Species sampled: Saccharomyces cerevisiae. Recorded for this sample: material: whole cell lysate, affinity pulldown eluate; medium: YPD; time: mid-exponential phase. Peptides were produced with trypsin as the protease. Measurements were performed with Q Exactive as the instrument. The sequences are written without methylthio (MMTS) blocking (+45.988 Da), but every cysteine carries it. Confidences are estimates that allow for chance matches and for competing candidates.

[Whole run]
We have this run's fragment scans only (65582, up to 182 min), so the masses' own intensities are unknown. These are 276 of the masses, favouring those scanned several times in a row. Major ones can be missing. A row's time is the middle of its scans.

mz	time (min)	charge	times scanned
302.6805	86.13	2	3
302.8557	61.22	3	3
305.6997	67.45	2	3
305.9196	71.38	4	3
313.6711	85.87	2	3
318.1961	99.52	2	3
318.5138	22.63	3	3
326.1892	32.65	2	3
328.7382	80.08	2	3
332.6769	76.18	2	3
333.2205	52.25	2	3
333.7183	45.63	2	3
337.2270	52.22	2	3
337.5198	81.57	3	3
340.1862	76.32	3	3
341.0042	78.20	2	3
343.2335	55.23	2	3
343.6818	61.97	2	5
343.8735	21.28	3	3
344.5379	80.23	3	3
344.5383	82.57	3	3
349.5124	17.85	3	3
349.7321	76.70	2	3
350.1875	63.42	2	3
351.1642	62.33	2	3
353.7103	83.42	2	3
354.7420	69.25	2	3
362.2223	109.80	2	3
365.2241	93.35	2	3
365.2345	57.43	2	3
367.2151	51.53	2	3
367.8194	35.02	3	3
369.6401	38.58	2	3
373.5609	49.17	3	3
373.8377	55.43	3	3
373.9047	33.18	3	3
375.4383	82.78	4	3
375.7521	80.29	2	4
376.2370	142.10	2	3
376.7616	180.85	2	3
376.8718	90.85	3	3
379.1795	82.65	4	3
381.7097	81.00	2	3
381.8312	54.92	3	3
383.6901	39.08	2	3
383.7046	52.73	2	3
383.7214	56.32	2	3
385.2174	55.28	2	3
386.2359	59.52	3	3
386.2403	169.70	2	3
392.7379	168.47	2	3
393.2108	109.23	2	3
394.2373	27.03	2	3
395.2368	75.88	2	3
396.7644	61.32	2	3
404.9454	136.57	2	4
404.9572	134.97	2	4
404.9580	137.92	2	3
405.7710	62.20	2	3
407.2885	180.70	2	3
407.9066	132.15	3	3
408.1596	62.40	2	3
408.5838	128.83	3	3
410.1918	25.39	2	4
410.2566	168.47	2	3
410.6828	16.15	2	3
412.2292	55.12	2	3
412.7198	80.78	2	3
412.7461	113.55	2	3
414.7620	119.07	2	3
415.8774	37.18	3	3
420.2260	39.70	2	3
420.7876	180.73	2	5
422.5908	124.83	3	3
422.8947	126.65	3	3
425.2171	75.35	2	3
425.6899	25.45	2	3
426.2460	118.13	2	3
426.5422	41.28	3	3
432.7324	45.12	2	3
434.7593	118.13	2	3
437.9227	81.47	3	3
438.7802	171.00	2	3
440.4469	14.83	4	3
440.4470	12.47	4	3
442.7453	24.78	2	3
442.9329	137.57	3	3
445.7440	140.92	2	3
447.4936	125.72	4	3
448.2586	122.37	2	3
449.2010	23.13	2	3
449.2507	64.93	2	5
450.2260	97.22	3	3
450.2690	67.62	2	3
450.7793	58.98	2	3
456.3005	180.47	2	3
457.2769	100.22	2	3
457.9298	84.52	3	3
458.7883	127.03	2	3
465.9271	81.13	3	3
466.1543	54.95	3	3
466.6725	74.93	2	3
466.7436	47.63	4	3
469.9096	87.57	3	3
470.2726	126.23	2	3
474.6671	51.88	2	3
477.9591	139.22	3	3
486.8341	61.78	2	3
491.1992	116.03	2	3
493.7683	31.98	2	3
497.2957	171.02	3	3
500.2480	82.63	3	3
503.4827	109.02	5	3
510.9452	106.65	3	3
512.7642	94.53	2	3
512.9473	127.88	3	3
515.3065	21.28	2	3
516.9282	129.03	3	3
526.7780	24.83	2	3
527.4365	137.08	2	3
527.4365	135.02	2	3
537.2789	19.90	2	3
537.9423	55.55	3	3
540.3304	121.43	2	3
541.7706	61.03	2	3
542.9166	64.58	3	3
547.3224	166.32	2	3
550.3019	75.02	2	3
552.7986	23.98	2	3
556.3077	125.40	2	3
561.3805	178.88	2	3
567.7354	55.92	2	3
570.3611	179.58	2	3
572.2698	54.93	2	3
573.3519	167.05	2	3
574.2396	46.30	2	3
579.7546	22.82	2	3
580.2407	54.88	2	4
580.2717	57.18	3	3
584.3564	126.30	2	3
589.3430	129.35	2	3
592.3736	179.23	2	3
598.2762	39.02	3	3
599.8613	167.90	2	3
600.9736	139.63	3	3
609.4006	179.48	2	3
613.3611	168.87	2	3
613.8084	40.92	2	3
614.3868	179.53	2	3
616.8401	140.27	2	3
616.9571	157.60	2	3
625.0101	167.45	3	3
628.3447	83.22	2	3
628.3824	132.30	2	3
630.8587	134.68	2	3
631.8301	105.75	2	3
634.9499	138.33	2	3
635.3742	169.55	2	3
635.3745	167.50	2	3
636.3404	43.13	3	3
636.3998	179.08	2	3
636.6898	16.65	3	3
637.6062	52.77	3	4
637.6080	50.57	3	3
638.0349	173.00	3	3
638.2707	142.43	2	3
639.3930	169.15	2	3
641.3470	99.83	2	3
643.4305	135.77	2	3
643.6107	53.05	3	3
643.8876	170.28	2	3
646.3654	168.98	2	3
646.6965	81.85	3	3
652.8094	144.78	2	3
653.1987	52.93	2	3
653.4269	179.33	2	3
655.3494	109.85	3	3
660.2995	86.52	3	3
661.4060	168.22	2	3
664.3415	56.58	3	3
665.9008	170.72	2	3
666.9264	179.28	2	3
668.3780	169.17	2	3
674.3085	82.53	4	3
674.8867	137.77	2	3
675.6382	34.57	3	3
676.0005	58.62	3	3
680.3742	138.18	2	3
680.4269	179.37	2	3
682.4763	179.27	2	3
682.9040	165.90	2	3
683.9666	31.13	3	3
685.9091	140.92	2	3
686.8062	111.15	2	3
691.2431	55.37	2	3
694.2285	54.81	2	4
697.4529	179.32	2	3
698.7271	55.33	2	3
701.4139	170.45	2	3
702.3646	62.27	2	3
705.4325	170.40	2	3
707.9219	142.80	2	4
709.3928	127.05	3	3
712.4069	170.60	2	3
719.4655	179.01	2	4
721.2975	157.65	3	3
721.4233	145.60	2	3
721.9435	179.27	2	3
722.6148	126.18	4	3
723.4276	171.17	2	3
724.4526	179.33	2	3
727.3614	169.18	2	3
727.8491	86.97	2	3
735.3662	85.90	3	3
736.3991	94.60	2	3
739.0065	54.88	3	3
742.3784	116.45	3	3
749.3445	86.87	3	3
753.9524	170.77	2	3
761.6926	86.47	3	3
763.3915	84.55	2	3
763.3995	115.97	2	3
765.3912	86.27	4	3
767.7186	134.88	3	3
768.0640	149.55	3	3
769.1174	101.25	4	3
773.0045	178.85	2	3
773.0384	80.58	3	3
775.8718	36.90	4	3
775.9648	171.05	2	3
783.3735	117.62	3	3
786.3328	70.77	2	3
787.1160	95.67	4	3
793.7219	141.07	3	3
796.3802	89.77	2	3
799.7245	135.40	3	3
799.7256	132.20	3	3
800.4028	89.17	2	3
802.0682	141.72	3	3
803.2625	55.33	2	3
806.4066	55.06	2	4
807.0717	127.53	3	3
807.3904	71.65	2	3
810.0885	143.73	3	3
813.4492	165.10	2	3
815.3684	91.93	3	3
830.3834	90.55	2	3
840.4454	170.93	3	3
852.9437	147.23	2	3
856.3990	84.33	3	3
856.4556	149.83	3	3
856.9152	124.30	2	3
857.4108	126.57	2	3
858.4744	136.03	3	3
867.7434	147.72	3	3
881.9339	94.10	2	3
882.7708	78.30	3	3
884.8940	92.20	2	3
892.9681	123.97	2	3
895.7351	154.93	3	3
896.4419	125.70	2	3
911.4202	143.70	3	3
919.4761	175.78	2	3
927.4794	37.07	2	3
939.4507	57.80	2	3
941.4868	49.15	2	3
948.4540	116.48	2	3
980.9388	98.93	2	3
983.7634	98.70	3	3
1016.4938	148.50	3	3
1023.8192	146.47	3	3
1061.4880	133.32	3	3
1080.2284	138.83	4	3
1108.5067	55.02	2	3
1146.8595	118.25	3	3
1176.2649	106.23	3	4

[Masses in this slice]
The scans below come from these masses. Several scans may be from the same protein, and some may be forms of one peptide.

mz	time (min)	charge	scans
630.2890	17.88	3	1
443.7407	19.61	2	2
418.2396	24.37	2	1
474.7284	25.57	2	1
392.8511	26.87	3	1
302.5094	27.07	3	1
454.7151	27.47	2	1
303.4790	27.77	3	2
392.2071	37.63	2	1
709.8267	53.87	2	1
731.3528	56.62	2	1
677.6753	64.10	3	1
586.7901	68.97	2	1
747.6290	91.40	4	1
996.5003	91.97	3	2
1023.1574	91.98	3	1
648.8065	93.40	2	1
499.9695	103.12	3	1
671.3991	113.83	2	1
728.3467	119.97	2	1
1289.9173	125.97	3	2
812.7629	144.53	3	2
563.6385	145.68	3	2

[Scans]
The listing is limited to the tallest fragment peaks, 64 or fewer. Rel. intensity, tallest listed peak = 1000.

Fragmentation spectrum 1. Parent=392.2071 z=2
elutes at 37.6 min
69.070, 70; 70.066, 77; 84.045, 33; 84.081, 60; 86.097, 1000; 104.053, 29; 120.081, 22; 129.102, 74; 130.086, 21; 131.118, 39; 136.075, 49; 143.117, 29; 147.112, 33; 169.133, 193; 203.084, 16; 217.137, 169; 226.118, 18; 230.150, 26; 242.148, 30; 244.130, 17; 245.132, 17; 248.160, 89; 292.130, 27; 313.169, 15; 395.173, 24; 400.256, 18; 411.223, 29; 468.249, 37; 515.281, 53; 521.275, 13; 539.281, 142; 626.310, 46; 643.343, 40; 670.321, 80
Peak identities:
84.081 immonium K-NH3
86.097 immonium L/I
104.053 immonium M
129.102 y1-H2O
130.086 y1-NH3
136.075 immonium Y
147.112 y1
203.084 MA internal
217.137 a2
230.150 y2-H2O
245.132 b2
248.160 y2
292.130 AGY internal
411.223 y3
468.249 y4
521.275 y5-H2O
539.281 y5
670.321 y6
ID: IMAGYTK
Probability: 0.99

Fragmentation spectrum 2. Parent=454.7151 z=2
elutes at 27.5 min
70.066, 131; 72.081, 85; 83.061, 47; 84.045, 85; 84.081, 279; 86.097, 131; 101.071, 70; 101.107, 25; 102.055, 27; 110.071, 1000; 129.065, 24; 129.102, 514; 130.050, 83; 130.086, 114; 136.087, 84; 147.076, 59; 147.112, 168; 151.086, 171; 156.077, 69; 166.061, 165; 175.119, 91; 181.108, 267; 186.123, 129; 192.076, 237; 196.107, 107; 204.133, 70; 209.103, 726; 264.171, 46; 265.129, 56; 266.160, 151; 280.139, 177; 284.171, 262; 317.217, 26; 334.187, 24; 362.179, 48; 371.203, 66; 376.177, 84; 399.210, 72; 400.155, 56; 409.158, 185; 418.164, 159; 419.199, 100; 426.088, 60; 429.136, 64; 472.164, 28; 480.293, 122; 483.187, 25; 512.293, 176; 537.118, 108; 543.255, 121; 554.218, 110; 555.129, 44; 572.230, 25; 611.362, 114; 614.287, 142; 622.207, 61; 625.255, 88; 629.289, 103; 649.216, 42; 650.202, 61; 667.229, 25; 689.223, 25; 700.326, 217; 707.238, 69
Peak identities:
70.066 immonium P
72.081 immonium V
84.081 immonium K-NH3
101.107 immonium K
110.071 immonium H
129.102 y1-H2O
130.086 y1-NH3
147.112 y1
181.108 a2
209.103 b2
266.160 y2-H2O
280.139 b3
284.171 y2
334.187 PVH internal
419.199 y7 2+
429.136 b4
480.293 y4
483.187 CPVH internal
625.255 b6
629.289 y5
700.326 y6
ID: AHACPVHK
Probability: 0.99

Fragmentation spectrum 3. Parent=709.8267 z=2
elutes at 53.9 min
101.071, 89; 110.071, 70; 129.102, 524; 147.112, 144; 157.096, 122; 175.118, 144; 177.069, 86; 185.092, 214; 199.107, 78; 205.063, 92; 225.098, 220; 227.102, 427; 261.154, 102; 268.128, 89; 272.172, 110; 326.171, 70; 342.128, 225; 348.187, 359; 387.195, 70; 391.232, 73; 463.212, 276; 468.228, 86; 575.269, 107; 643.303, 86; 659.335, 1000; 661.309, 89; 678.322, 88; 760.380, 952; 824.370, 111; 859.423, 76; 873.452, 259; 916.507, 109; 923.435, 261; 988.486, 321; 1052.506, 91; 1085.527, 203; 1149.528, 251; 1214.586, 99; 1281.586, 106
Peak identities:
129.102 y1-H2O
147.112 y1
177.069 a2
199.107 TP internal
205.063 b2
227.102 PE internal
261.154 y2
342.128 PED internal
348.187 y3
463.212 y4
659.335 y6
760.380 y7
988.486 y9
1214.586 y11
ID: M[Oxidation]GPEDITPVN[Deamidated]SNK
Probability: 0.98

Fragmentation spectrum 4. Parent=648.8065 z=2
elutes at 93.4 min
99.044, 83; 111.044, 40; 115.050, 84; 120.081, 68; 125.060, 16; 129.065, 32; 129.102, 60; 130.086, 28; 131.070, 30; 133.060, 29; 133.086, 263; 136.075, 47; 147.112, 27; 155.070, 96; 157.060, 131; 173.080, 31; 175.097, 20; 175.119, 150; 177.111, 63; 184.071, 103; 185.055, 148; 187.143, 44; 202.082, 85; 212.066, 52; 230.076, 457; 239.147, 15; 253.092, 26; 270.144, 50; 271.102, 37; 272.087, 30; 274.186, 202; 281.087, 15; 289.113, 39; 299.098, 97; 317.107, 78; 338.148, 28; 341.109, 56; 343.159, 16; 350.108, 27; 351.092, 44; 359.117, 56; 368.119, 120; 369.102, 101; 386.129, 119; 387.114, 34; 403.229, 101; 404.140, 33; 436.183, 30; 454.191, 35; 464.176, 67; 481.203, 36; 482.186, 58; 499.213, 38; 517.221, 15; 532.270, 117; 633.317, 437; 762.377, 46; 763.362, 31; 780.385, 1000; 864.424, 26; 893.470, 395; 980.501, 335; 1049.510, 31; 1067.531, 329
Peak identities:
120.081 immonium F
175.119 y1
202.082 a2
212.066 b2-H2O
230.076 b2
274.186 y2
289.113 a3
299.098 b3-H2O
317.107 b3
386.129 b4-H2O
387.114 b4-NH3
403.229 y3
404.140 b4
499.213 b5-H2O
517.221 b5
532.270 y4
633.317 y5
762.377 y6-H2O
763.362 y6-NH3
780.385 y6
893.470 y7
980.501 y8
1067.531 y9
ID: NN[Deamidated]SSLFTEEVR
Probability: 0.65
Also possible: N[Deamidated]NSSLFTEEVR (confidence 0.35)
The peaks do not settle the modification site.

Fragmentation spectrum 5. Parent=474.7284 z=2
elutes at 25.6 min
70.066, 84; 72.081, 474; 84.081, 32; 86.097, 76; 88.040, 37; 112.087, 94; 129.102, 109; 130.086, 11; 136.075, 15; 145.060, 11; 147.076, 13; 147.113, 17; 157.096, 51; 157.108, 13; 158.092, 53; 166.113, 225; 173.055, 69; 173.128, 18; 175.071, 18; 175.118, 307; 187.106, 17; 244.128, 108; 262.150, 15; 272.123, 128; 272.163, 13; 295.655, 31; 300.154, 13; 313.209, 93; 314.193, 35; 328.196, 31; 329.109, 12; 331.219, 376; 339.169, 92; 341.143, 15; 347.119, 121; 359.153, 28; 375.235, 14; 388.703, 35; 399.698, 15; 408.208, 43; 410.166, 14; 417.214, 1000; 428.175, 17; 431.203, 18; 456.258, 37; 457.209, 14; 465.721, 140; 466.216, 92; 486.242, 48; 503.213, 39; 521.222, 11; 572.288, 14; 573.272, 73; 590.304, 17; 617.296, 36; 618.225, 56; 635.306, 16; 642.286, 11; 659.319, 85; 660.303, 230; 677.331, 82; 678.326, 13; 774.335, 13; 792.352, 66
Peak identities:
72.081 immonium V
88.040 a1
112.087 immonium R-NH3
129.102 GV-CO internal
145.060 a2
147.076 SS-CO internal
157.096 GV internal
157.108 y1-H2O
158.092 y1-NH3
173.055 b2
175.071 SS internal
175.118 y1
187.106 VS internal
244.128 a3
272.123 b3
295.655 y5 2+
313.209 y2-H2O
314.193 y2-NH3
331.219 y2
339.169 y6 2+
341.143 b4-H2O
347.119 SSGD internal
359.153 b4
388.703 y7 2+
408.208 y8-H2O 2+
417.214 y8 2+
428.175 b5-H2O
465.721 parent-H2O 2+
466.216 parent-NH3 2+
486.242 y4-NH3
503.213 b6
572.288 y5-H2O
573.272 y5-NH3
590.304 y5
659.319 y6-H2O
660.303 y6-NH3
677.331 y6
774.335 b8
ID: DGVSSGDRR
Probability: 0.99

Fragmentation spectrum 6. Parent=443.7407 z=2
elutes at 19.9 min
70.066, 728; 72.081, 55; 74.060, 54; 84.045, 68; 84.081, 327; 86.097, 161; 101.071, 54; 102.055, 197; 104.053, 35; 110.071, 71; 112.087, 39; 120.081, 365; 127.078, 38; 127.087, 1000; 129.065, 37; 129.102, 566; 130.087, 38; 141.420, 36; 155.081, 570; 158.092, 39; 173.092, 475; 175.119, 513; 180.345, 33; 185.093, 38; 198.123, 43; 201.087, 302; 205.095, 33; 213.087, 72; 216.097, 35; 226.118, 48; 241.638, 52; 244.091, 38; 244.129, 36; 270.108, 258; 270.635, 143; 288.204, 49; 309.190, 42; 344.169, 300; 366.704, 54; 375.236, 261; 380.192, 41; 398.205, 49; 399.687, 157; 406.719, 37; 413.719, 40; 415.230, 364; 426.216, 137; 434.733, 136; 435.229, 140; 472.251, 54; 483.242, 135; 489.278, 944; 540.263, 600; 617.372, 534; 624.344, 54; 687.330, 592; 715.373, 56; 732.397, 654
Peak identities:
70.066 immonium P
84.081 immonium K-NH3
86.097 immonium L/I
112.087 immonium R-NH3
127.087 a2
155.081 b2
158.092 y1-NH3
175.119 y1
185.093 PD-CO internal
213.087 PD internal
244.129 DK internal
270.108 b3
288.204 y2
309.190 y5 2+
366.704 y6 2+
375.236 y3
380.192 b4-H2O
398.205 b4
406.719 y7-NH3 2+
415.230 y7 2+
434.733 parent-H2O 2+
435.229 parent-NH3 2+
472.251 y4-NH3
489.278 y4
617.372 y5
715.373 y6-NH3
732.397 y6
ID: GPDKNSLR
Probability: 0.99

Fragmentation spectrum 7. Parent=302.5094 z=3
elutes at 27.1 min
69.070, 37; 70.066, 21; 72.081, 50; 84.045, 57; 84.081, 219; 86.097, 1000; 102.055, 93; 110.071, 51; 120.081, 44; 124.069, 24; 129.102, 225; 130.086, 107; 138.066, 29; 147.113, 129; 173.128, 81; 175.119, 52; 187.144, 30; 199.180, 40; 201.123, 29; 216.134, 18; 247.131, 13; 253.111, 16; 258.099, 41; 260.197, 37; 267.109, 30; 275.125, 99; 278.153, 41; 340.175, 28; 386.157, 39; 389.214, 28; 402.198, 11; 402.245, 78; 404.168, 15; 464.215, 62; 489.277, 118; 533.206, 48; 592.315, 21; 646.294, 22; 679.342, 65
Peak identities:
84.045 immonium E-H2O
84.081 immonium K-NH3
86.097 immonium L/I
102.055 immonium E
129.102 y1-H2O
130.086 y1-NH3
147.113 y1
173.128 IS-CO internal
199.180 a2
201.123 IS internal
216.134 SK internal
278.153 y2
340.175 y6 2+
402.198 SKGE internal
464.215 y4
592.315 y5
679.342 y6
ID: IISKGEMK
Probability: 0.99

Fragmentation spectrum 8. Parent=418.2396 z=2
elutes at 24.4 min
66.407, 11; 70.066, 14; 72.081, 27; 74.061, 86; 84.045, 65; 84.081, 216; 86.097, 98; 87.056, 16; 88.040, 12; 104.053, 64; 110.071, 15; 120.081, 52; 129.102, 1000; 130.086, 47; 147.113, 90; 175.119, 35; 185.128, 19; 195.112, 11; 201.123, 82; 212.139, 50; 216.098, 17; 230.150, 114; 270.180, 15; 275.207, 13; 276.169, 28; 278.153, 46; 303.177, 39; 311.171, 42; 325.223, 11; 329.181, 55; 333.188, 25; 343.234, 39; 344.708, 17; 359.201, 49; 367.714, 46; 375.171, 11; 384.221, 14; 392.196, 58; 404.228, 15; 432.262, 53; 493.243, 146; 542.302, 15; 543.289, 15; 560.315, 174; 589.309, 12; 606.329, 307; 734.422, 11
Peak identities:
74.061 a1
84.081 immonium K-NH3
86.097 immonium L/I
87.056 immonium N
104.053 immonium M
129.102 y1-H2O
130.086 y1-NH3
147.113 y1
212.139 b2-H2O
230.150 b2
278.153 y2
311.171 ITN-H2O internal
325.223 b3-H2O
329.181 ITN internal
343.234 b3
359.201 y6-NH3 2+
367.714 y6 2+
375.171 y3-NH3
392.196 y3
493.243 y4
606.329 y5
734.422 y6
ID: TKITNMK
Probability: 0.99

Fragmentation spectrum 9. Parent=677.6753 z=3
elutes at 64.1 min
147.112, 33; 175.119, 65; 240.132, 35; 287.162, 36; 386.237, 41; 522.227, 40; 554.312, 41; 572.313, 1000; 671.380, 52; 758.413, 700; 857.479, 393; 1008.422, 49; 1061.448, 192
Peak identities:
175.119 y1
240.132 b2-H2O
522.227 b11-H2O 2+
572.313 y6
671.380 y7
758.413 y8
857.479 y9
1061.448 b11
ID: EKASN[Deamidated]GASNSNIVSVPTGAAR
Probability: 0.65
Also possible: EKASNGASN[Deamidated]SNIVSVPTGAAR (confidence 0.15); EKASNGASNSN[Deamidated]IVSVPTGAAR (confidence 0.10)

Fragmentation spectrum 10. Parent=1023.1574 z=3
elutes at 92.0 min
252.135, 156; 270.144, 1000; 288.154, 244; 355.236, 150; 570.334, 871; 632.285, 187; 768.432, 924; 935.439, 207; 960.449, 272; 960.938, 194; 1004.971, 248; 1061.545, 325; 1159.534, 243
Peak identities:
270.144 b3-H2O
288.154 b3
570.334 y5
768.432 y7
935.439 y8
960.449 y18 2+
1061.545 b11
1159.534 y10
ID: LSSLSASTSNISPSTSSTSISHS[Phospho]PTPANLR
Probability: 0.50

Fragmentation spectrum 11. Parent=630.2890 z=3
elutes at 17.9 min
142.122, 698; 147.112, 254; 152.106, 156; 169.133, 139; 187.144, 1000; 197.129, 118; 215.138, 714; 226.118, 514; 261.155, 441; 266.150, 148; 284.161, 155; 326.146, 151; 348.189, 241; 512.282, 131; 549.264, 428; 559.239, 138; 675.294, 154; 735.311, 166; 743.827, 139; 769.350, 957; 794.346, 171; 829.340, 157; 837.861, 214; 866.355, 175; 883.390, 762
Peak identities:
147.112 y1
187.144 a2
197.129 b2-H2O
215.138 b2
261.155 y2
284.161 b3-H2O
326.146 STH internal
348.189 y3
549.264 y5
559.239 y10-NH3 2+
675.294 y12 2+
735.311 y13-NH3 2+
743.827 y13 2+
769.350 y7
794.346 y14 2+
829.340 y15-NH3 2+
837.861 y15 2+
866.355 y8-NH3
883.390 y8
ID: LTSTHQSNHNGYSNSNK
Probability: 0.99

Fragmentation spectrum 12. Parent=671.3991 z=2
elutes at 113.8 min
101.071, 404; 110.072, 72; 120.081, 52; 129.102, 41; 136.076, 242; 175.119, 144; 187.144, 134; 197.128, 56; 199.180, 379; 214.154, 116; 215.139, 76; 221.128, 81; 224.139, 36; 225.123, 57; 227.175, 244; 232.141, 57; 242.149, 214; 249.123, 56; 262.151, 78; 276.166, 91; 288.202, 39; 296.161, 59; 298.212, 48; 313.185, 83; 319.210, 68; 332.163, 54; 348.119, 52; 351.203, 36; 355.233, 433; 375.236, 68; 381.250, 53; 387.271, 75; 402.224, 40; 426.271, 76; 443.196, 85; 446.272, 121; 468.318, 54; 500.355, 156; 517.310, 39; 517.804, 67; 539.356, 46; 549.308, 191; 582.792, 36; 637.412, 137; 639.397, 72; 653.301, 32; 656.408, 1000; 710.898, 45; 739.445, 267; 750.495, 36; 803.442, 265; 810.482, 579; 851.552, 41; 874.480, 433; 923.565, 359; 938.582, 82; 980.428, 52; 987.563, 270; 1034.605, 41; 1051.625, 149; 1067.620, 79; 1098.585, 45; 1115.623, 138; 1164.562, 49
Peak identities:
101.071 immonium Q
175.119 y1
199.180 a2
214.154 LQ-CO internal
227.175 b2
242.149 LQ internal
276.166 y2
313.185 QLA internal
332.163 LAM[Oxidation] internal
355.233 b3
375.236 y3
381.250 PIAV internal
402.224 y7 2+
426.271 LQLA internal
446.272 y4
468.318 b4
539.356 b5
549.308 y10-H2O 2+
639.397 parent-CH4SO 2+
656.408 y6
739.445 y7-CH4SO
803.442 y7
810.482 y8-CH4SO
874.480 y8
923.565 y9-CH4SO
987.563 y9
1051.625 y10-CH4SO
1098.585 y10-NH3
1115.623 y10
ID: LLQLAM[Oxidation]PIAVTR
Probability: 0.99

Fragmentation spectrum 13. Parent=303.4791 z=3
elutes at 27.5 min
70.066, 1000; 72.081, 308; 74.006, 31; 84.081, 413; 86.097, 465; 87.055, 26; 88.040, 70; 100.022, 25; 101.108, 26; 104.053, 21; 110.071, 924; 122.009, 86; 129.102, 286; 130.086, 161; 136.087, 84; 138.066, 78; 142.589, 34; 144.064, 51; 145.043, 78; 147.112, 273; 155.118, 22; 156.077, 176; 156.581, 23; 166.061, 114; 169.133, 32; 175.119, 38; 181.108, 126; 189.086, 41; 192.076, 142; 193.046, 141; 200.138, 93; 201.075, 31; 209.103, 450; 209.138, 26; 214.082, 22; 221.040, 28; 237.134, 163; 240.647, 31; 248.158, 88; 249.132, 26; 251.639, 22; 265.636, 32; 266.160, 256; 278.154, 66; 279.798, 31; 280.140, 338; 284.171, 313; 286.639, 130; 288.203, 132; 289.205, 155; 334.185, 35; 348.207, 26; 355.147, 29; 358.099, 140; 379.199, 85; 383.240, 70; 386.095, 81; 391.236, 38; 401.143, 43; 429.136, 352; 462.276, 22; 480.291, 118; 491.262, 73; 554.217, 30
The same neutral mass as scan 2, in a different charge state and at about the same time. Recurring here: that scan's b2, b3, b4, y1, y2 and y4.
Peak identities:
70.066 immonium P
72.081 immonium V
84.081 immonium K-NH3
101.108 immonium K
110.071 immonium H
129.102 y1-H2O
130.086 y1-NH3
142.589 y2 2+
147.112 y1
181.108 a2
193.046 AC-CO internal
209.103 b2
209.138 VH-CO internal
221.040 AC internal
237.134 VH internal
240.647 y4 2+
266.160 y2-H2O
279.798 y7 3+
280.140 b3
284.171 y2
334.185 PVH internal
358.099 HAC internal
383.240 y3
401.143 a4
429.136 b4
480.291 y4
ID: AHACPVHK
Probability: 0.99

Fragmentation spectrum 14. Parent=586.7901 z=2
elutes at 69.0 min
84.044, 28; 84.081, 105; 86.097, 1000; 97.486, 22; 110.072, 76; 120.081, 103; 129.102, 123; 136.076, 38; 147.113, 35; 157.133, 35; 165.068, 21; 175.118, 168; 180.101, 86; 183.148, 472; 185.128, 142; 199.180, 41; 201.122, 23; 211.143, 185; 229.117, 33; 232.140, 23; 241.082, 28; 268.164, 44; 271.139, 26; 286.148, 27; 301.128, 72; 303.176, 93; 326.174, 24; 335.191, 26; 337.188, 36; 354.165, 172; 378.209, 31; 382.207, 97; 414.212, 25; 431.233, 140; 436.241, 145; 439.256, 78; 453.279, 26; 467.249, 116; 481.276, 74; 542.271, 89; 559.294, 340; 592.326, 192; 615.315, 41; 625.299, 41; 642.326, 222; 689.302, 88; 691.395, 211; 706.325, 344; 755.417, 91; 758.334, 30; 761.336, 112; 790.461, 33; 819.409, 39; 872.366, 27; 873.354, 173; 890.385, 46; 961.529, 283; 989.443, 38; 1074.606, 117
Peak identities:
84.044 a1
86.097 immonium L/I
175.118 y1
241.082 b2
286.148 y2-NH3
303.176 y2
326.174 a3
354.165 b3
414.212 y3-NH3
431.233 y3
439.256 a4
467.249 b4
542.271 y4-NH3
559.294 y4
642.326 y5-CH4SO
689.302 y5-NH3
706.325 y5
755.417 y6-CH4SO
819.409 y6
ID: [Gln->pyro-Glu]-QELLM[Oxidation]QQQR
Probability: 0.99

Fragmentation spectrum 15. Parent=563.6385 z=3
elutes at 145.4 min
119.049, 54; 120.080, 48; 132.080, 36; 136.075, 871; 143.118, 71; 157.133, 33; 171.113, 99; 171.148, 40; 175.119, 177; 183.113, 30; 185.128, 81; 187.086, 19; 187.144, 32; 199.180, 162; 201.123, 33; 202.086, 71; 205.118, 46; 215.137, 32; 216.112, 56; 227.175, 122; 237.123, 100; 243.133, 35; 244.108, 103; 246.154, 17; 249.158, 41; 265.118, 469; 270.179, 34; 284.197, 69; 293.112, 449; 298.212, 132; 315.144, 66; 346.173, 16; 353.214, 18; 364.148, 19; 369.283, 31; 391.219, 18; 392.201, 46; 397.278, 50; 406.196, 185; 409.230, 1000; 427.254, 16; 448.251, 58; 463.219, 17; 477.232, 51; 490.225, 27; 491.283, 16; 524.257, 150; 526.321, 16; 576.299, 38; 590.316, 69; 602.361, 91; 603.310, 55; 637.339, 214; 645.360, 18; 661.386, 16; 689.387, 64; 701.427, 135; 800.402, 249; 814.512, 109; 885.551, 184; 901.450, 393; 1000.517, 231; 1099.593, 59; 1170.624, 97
Peak identities:
136.075 immonium Y
143.118 AV-CO internal
157.133 IA-CO internal
171.113 AV internal
175.119 y1
183.113 VT-H2O internal
185.128 IA internal
199.180 LI-CO internal
201.123 VT internal
205.118 y3 2+
215.137 EL-CO internal
227.175 LI internal
243.133 EL internal
265.118 a2
270.179 AVV internal
284.197 IAV internal
293.112 b2
298.212 LIA internal
391.219 y3-H2O
392.201 y3-NH3
397.278 LIAV internal
406.196 b3
409.230 y3
427.254 ELIA internal
524.257 y4
590.316 b5
637.339 y5
661.386 a6
689.387 b6
800.402 y6
901.450 y7
1000.517 y8
1099.593 y9
1170.624 y10
ID: YELIAVVTYIDPHR
Probability: 0.99

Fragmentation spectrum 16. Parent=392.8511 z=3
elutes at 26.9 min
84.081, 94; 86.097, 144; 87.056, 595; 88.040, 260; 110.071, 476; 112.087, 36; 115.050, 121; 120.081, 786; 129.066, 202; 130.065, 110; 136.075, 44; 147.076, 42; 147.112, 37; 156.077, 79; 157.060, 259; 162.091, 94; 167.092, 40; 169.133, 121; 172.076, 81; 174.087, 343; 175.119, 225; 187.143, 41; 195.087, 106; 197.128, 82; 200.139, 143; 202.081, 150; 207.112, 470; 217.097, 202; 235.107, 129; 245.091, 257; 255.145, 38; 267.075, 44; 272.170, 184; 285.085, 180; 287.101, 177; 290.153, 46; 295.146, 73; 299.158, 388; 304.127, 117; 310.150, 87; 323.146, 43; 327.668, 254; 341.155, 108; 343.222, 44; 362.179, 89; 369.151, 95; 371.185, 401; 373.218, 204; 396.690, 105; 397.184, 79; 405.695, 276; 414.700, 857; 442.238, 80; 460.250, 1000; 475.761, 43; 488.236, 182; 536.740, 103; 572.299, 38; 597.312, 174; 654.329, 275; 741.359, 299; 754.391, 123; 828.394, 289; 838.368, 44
Peak identities:
87.056 a1
110.071 immonium H
112.087 immonium R-NH3
120.081 immonium F
167.092 GH-CO internal
174.087 a2
175.119 y1
195.087 GH internal
202.081 b2
207.112 SF-CO internal
217.097 SF-H2O internal
235.107 SF internal
255.145 y2-NH3
272.170 y2
290.153 y5-H2O 2+
299.158 y5 2+
327.668 y6 2+
362.179 y7-H2O 2+
369.151 SSGH internal
371.185 y7 2+
373.218 y3
405.695 y8-H2O 2+
414.700 y8 2+
442.238 y4-H2O
460.250 y4
488.236 y9 2+
597.312 y5
654.329 y6
741.359 y7
828.394 y8
ID: NSFSSGHSTPR
Probability: 0.99

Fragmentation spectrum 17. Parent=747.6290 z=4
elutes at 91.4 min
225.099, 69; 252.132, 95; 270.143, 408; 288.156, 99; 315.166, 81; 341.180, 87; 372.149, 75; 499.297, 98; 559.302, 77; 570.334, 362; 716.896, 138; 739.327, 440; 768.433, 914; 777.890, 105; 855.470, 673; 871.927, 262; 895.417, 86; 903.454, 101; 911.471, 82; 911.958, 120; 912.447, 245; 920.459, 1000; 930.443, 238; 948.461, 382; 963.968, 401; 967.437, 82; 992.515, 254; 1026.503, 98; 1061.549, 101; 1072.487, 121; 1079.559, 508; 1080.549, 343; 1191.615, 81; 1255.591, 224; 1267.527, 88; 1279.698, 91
Peak identities:
225.099 SH internal
270.143 b3-H2O
288.156 b3
315.166 SNI internal
559.302 b6
570.334 y5
768.433 y7
777.890 y15 2+
855.470 y8
871.927 y17 2+
911.471 y18-H2O 2+
911.958 y18-NH3 2+
920.459 y18 2+
930.443 b10-H2O
948.461 b10
963.968 y19 2+
992.515 y9
1061.549 b11
1079.559 y10
1279.698 y12
ID: LSSLSASTSNISPSTSSTSISHSPTPANLR
Probability: 0.90

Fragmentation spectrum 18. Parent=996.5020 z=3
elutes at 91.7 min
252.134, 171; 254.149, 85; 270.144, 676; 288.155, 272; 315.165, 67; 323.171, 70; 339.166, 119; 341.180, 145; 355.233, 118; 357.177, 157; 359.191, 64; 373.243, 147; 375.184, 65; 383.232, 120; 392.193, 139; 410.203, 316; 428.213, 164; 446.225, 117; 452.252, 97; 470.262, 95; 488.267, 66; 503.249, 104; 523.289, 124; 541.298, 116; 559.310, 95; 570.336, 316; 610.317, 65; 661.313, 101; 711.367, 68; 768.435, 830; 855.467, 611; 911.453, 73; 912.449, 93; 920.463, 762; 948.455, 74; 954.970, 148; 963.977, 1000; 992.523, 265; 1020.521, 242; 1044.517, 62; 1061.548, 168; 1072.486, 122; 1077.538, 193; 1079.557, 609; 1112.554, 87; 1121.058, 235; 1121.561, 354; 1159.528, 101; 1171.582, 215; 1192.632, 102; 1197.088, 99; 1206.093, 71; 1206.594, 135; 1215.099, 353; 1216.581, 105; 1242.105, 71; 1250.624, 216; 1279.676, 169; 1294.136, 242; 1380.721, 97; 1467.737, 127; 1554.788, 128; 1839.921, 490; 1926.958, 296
The same neutral mass as scan 17, at another charge and at about the same time. Shared peaks include that scan's y5, y7, y8, y9, y10, y12, y18 2+ and y19 2+.
Peak identities:
270.144 b3-H2O
288.155 b3
315.165 SNI internal
359.191 SLSA internal
375.184 SSLS internal
383.232 b4-H2O
470.262 b5-H2O
488.267 b5
541.298 b6-H2O
559.310 b6
570.336 y5
768.435 y7
855.467 y8
911.453 y18-H2O 2+
920.463 y18 2+
948.455 b10
954.970 y19-H2O 2+
963.977 y19 2+
992.523 y9
1020.521 y20 2+
1044.517 b11-NH3
1061.548 b11
1077.538 y21 2+
1079.557 y10
1112.554 y22-NH3 2+
1121.058 y22 2+
1121.561 y22 2+ 13C
1171.582 y23 2+
1192.632 y11
1206.093 y24-H2O 2+
1206.594 y24-NH3 2+
1215.099 y24 2+
1242.105 y25-NH3 2+
1250.624 y25 2+
1279.676 y12
1294.136 y26 2+
1380.721 y13
1554.788 y15
1839.921 y18
1926.958 y19
ID: LSSLSASTSNISPSTSSTSISHSPTPANLR
Probability: 0.99

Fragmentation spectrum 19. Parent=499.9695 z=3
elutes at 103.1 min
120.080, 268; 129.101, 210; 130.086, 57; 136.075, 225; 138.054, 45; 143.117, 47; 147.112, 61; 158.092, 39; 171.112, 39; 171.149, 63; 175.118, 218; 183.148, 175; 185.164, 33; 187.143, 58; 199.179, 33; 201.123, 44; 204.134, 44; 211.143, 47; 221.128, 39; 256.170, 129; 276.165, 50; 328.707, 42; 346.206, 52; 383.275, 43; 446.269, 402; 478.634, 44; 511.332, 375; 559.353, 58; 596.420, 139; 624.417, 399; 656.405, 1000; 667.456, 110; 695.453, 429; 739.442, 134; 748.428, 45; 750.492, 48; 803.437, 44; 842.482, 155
Relative to scan 12, the neutral mass is about 156.10 Da heavier. Recurring here: that scan's y1, y2, y4, y6 and y7. Shifted by that mass: that scan's b2 to 383.275 (b3 here), b3 to 511.332 (b4 here), b4 to 624.417 (b5 here), b5 to 695.453 (b6 here).
Peak identities:
143.117 AV-CO internal
158.092 y1-NH3
171.112 AV internal
175.118 y1
183.148 PI-CO internal
201.123 VT internal
211.143 PI internal
256.170 b4 2+
276.165 y2
328.707 y6 2+
383.275 b3
446.269 y4
478.634 parent-CH4SO 3+
511.332 b4
559.353 y5
596.420 a5
624.417 b5
656.405 y6
667.456 a6
695.453 b6
739.442 y7-CH4SO
803.437 y7
842.482 b7
ID: RLLQLAM[Oxidation]PIAVTR
Probability: 0.99

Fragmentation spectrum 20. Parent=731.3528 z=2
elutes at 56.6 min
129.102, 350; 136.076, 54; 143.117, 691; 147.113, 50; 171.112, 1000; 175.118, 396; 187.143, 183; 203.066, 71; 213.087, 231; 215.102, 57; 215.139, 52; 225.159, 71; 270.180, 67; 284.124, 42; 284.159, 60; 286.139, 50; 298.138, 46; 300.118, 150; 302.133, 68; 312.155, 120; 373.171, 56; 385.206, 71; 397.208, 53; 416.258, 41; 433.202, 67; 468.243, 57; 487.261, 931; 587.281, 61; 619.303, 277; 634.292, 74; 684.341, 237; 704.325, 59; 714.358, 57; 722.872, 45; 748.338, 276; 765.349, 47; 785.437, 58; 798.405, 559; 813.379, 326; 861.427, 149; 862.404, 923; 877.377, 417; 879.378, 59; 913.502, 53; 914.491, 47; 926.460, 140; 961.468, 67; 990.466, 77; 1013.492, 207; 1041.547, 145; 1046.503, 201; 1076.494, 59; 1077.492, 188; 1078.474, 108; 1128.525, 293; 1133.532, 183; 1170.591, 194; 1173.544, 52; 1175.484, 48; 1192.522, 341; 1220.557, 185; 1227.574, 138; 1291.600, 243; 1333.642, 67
Peak identities:
143.117 a2
171.112 b2
175.118 y1
203.066 N[Deamidated]S internal
215.102 VN[Deamidated] internal
270.180 b3
284.124 VN[Deamidated]S-H2O internal
286.139 AVN[Deamidated] internal
302.133 VN[Deamidated]S internal
373.171 AVN[Deamidated]S internal
385.206 b4
487.261 y4
634.292 y5
684.341 y6-CH4SO
714.358 b7
748.338 y6
813.379 y7-CH4SO
877.377 y7
926.460 y8-CH4SO
990.466 y8
1013.492 y9-CH4SO
1077.492 y9
1128.525 y10-CH4SO
1175.484 y10-NH3
1192.522 y10
1291.600 y11
ID: VAVN[Deamidated]SLENM[Oxidation]PSQR
Probability: 0.99

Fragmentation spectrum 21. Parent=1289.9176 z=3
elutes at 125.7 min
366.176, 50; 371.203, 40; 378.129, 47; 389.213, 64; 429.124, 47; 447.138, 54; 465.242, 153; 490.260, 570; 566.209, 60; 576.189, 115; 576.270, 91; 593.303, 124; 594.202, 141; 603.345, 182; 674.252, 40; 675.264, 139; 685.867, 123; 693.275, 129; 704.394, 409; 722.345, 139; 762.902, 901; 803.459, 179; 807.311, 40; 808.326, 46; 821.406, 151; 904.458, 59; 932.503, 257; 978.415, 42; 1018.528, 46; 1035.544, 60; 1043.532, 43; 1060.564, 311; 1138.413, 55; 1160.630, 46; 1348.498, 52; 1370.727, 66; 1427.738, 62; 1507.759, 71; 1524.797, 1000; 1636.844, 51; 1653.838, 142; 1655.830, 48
Peak identities:
366.176 PGPN internal
371.203 y3-H2O
378.129 DDF internal
389.213 y3
429.124 b4-H2O
447.138 b4
465.242 PGPNV internal
490.260 y4
566.209 a5
576.189 b5-H2O
593.303 PGPNVQ internal
594.202 b5
603.345 y5
675.264 b6-H2O
685.867 y12 2+
693.275 b6
704.394 y6
762.902 y14 2+
803.459 y7
807.311 b8
932.503 y8
1043.532 y9-NH3
1060.564 y9
1138.413 b11
1348.498 b13-H2O
1370.727 y12
1427.738 y13
1507.759 y14-NH3
1524.797 y14
1653.838 y15
ID: SEDDFVGGSDEDIGNYESQGLEPGPNVQEVTITQNK
Probability: 0.90

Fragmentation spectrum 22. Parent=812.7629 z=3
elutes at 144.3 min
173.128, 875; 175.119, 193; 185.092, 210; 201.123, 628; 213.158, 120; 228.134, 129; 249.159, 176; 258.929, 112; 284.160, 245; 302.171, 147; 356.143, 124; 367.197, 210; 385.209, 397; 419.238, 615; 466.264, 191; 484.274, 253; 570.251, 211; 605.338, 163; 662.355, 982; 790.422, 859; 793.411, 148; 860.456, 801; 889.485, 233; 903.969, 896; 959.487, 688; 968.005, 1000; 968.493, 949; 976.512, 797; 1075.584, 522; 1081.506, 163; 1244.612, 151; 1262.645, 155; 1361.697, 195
Peak identities:
173.128 a2
175.119 y1
185.092 SP internal
201.123 b2
228.134 VQ internal
284.160 b3-H2O
302.171 b3
385.209 b4-H2O
419.238 y3
484.274 b5-H2O
605.338 y5
662.355 y6
790.422 y7
860.456 y16 2+
889.485 y8
903.969 y17 2+
959.487 y9-NH3
968.005 y18 2+
976.512 y9
1075.584 y10
1244.612 b12-H2O
1262.645 b12
1361.697 b13
ID: SLTTVQSPPLESVVSVQGSVPFR with a sodium ion in place of a proton (+21.982 Da); the site is not settled
Probability: 0.90

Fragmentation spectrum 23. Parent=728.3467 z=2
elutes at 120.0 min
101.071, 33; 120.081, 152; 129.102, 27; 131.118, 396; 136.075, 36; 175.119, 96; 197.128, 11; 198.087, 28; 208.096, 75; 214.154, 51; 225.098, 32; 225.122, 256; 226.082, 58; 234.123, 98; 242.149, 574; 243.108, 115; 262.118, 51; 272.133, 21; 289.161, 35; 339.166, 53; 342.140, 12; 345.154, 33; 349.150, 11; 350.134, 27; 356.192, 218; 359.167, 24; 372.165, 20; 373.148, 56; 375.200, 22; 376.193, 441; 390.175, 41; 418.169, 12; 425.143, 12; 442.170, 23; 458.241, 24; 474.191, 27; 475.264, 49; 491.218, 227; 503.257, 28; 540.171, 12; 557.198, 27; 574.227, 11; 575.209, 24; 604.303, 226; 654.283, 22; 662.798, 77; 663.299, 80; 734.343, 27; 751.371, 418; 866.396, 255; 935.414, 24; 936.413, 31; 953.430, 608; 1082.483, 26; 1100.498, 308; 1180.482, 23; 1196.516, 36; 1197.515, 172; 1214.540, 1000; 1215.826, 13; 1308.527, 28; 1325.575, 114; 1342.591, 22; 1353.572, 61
Peak identities:
101.071 immonium Q
120.081 immonium F
175.119 y1
214.154 a2
225.122 b2-NH3
234.123 NF-CO internal
242.149 b2
243.108 QN internal
262.118 NF internal
272.133 y2-NH3
289.161 y2
339.166 b3-NH3
349.150 NFS internal
350.134 FSD internal
356.192 b3
359.167 y3-NH3
376.193 y3
390.175 QNF internal
474.191 y4-NH3
475.264 a4
491.218 y4
503.257 b4
604.303 y5
662.798 y11-H2O 2+
663.299 y11-H2O 2+ 13C
734.343 y6-NH3
751.371 y6
866.396 y7
935.414 y8-H2O
953.430 y8
1082.483 y9-H2O
1100.498 y9
1197.515 y10-NH3
1214.540 y10
1325.575 y11-NH3
1342.591 y11
ID: IQNFSDFLDSNR
Probability: 0.99

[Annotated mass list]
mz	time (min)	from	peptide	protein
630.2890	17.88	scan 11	LTSTHQSNHNGYSNSNK	LDB19
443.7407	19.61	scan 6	GPDKNSLR	LDB19
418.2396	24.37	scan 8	TKITNMK	LDB19
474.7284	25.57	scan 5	DGVSSGDRR	LDB19
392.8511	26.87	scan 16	NSFSSGHSTPR	LDB19
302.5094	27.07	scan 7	IISKGEMK	LDB19
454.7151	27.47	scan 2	AHACPVHK	LDB19
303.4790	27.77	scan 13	AHACPVHK	LDB19
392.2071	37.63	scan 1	IMAGYTK	LDB19
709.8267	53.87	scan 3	M[Oxidation]GPEDITPVN[Deamidated]SNK	LDB19
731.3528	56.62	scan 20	VAVN[Deamidated]SLENM[Oxidation]PSQR	LDB19
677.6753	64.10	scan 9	EKASN[Deamidated]GASNSNIVSVPTGAAR (uncertain)	LDB19
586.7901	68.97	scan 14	[Gln->pyro-Glu]-QELLM[Oxidation]QQQR	LDB19
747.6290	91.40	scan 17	LSSLSASTSNISPSTSSTSISHSPTPANLR	LDB19
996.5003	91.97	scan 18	LSSLSASTSNISPSTSSTSISHSPTPANLR	LDB19
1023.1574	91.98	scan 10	LSSLSASTSNISPSTSSTSISHS[Phospho]PTPANLR (only a guess)	LDB19, if the peptide is right
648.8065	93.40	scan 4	NN[Deamidated]SSLFTEEVR (site uncertain)	LDB19
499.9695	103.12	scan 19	RLLQLAM[Oxidation]PIAVTR	LDB19
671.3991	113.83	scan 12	LLQLAM[Oxidation]PIAVTR	LDB19
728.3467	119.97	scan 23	IQNFSDFLDSNR	LDB19
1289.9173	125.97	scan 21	SEDDFVGGSDEDIGNYESQGLEPGPNVQEVTITQNK	LDB19
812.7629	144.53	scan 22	SLTTVQSPPLESVVSVQGSVPFR and a sodium ion in place of a proton (+21.982 Da), position not fixed by the fragments	LDB19
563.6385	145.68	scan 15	YELIAVVTYIDPHR	LDB19

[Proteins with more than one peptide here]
- Scans 1, 2, 3, 4, 5, 6, 7, 8, 9, 11, 12, 13, 14, 15, 16, 17, 18, 19, 20, 21, 22 and 23: 20 peptides of Protein LDB19 (LDB19, Q12502). These scans cover residues 6-22, 102-138, 173-179, 223-247, 256-268, 273-280, 310-318, 336-343, 380-392, 444-452, 464-482, 613-625, 633-653, 714-749, 768-790 and 804-815 of its 818 residues. Scan 10 may belong here too.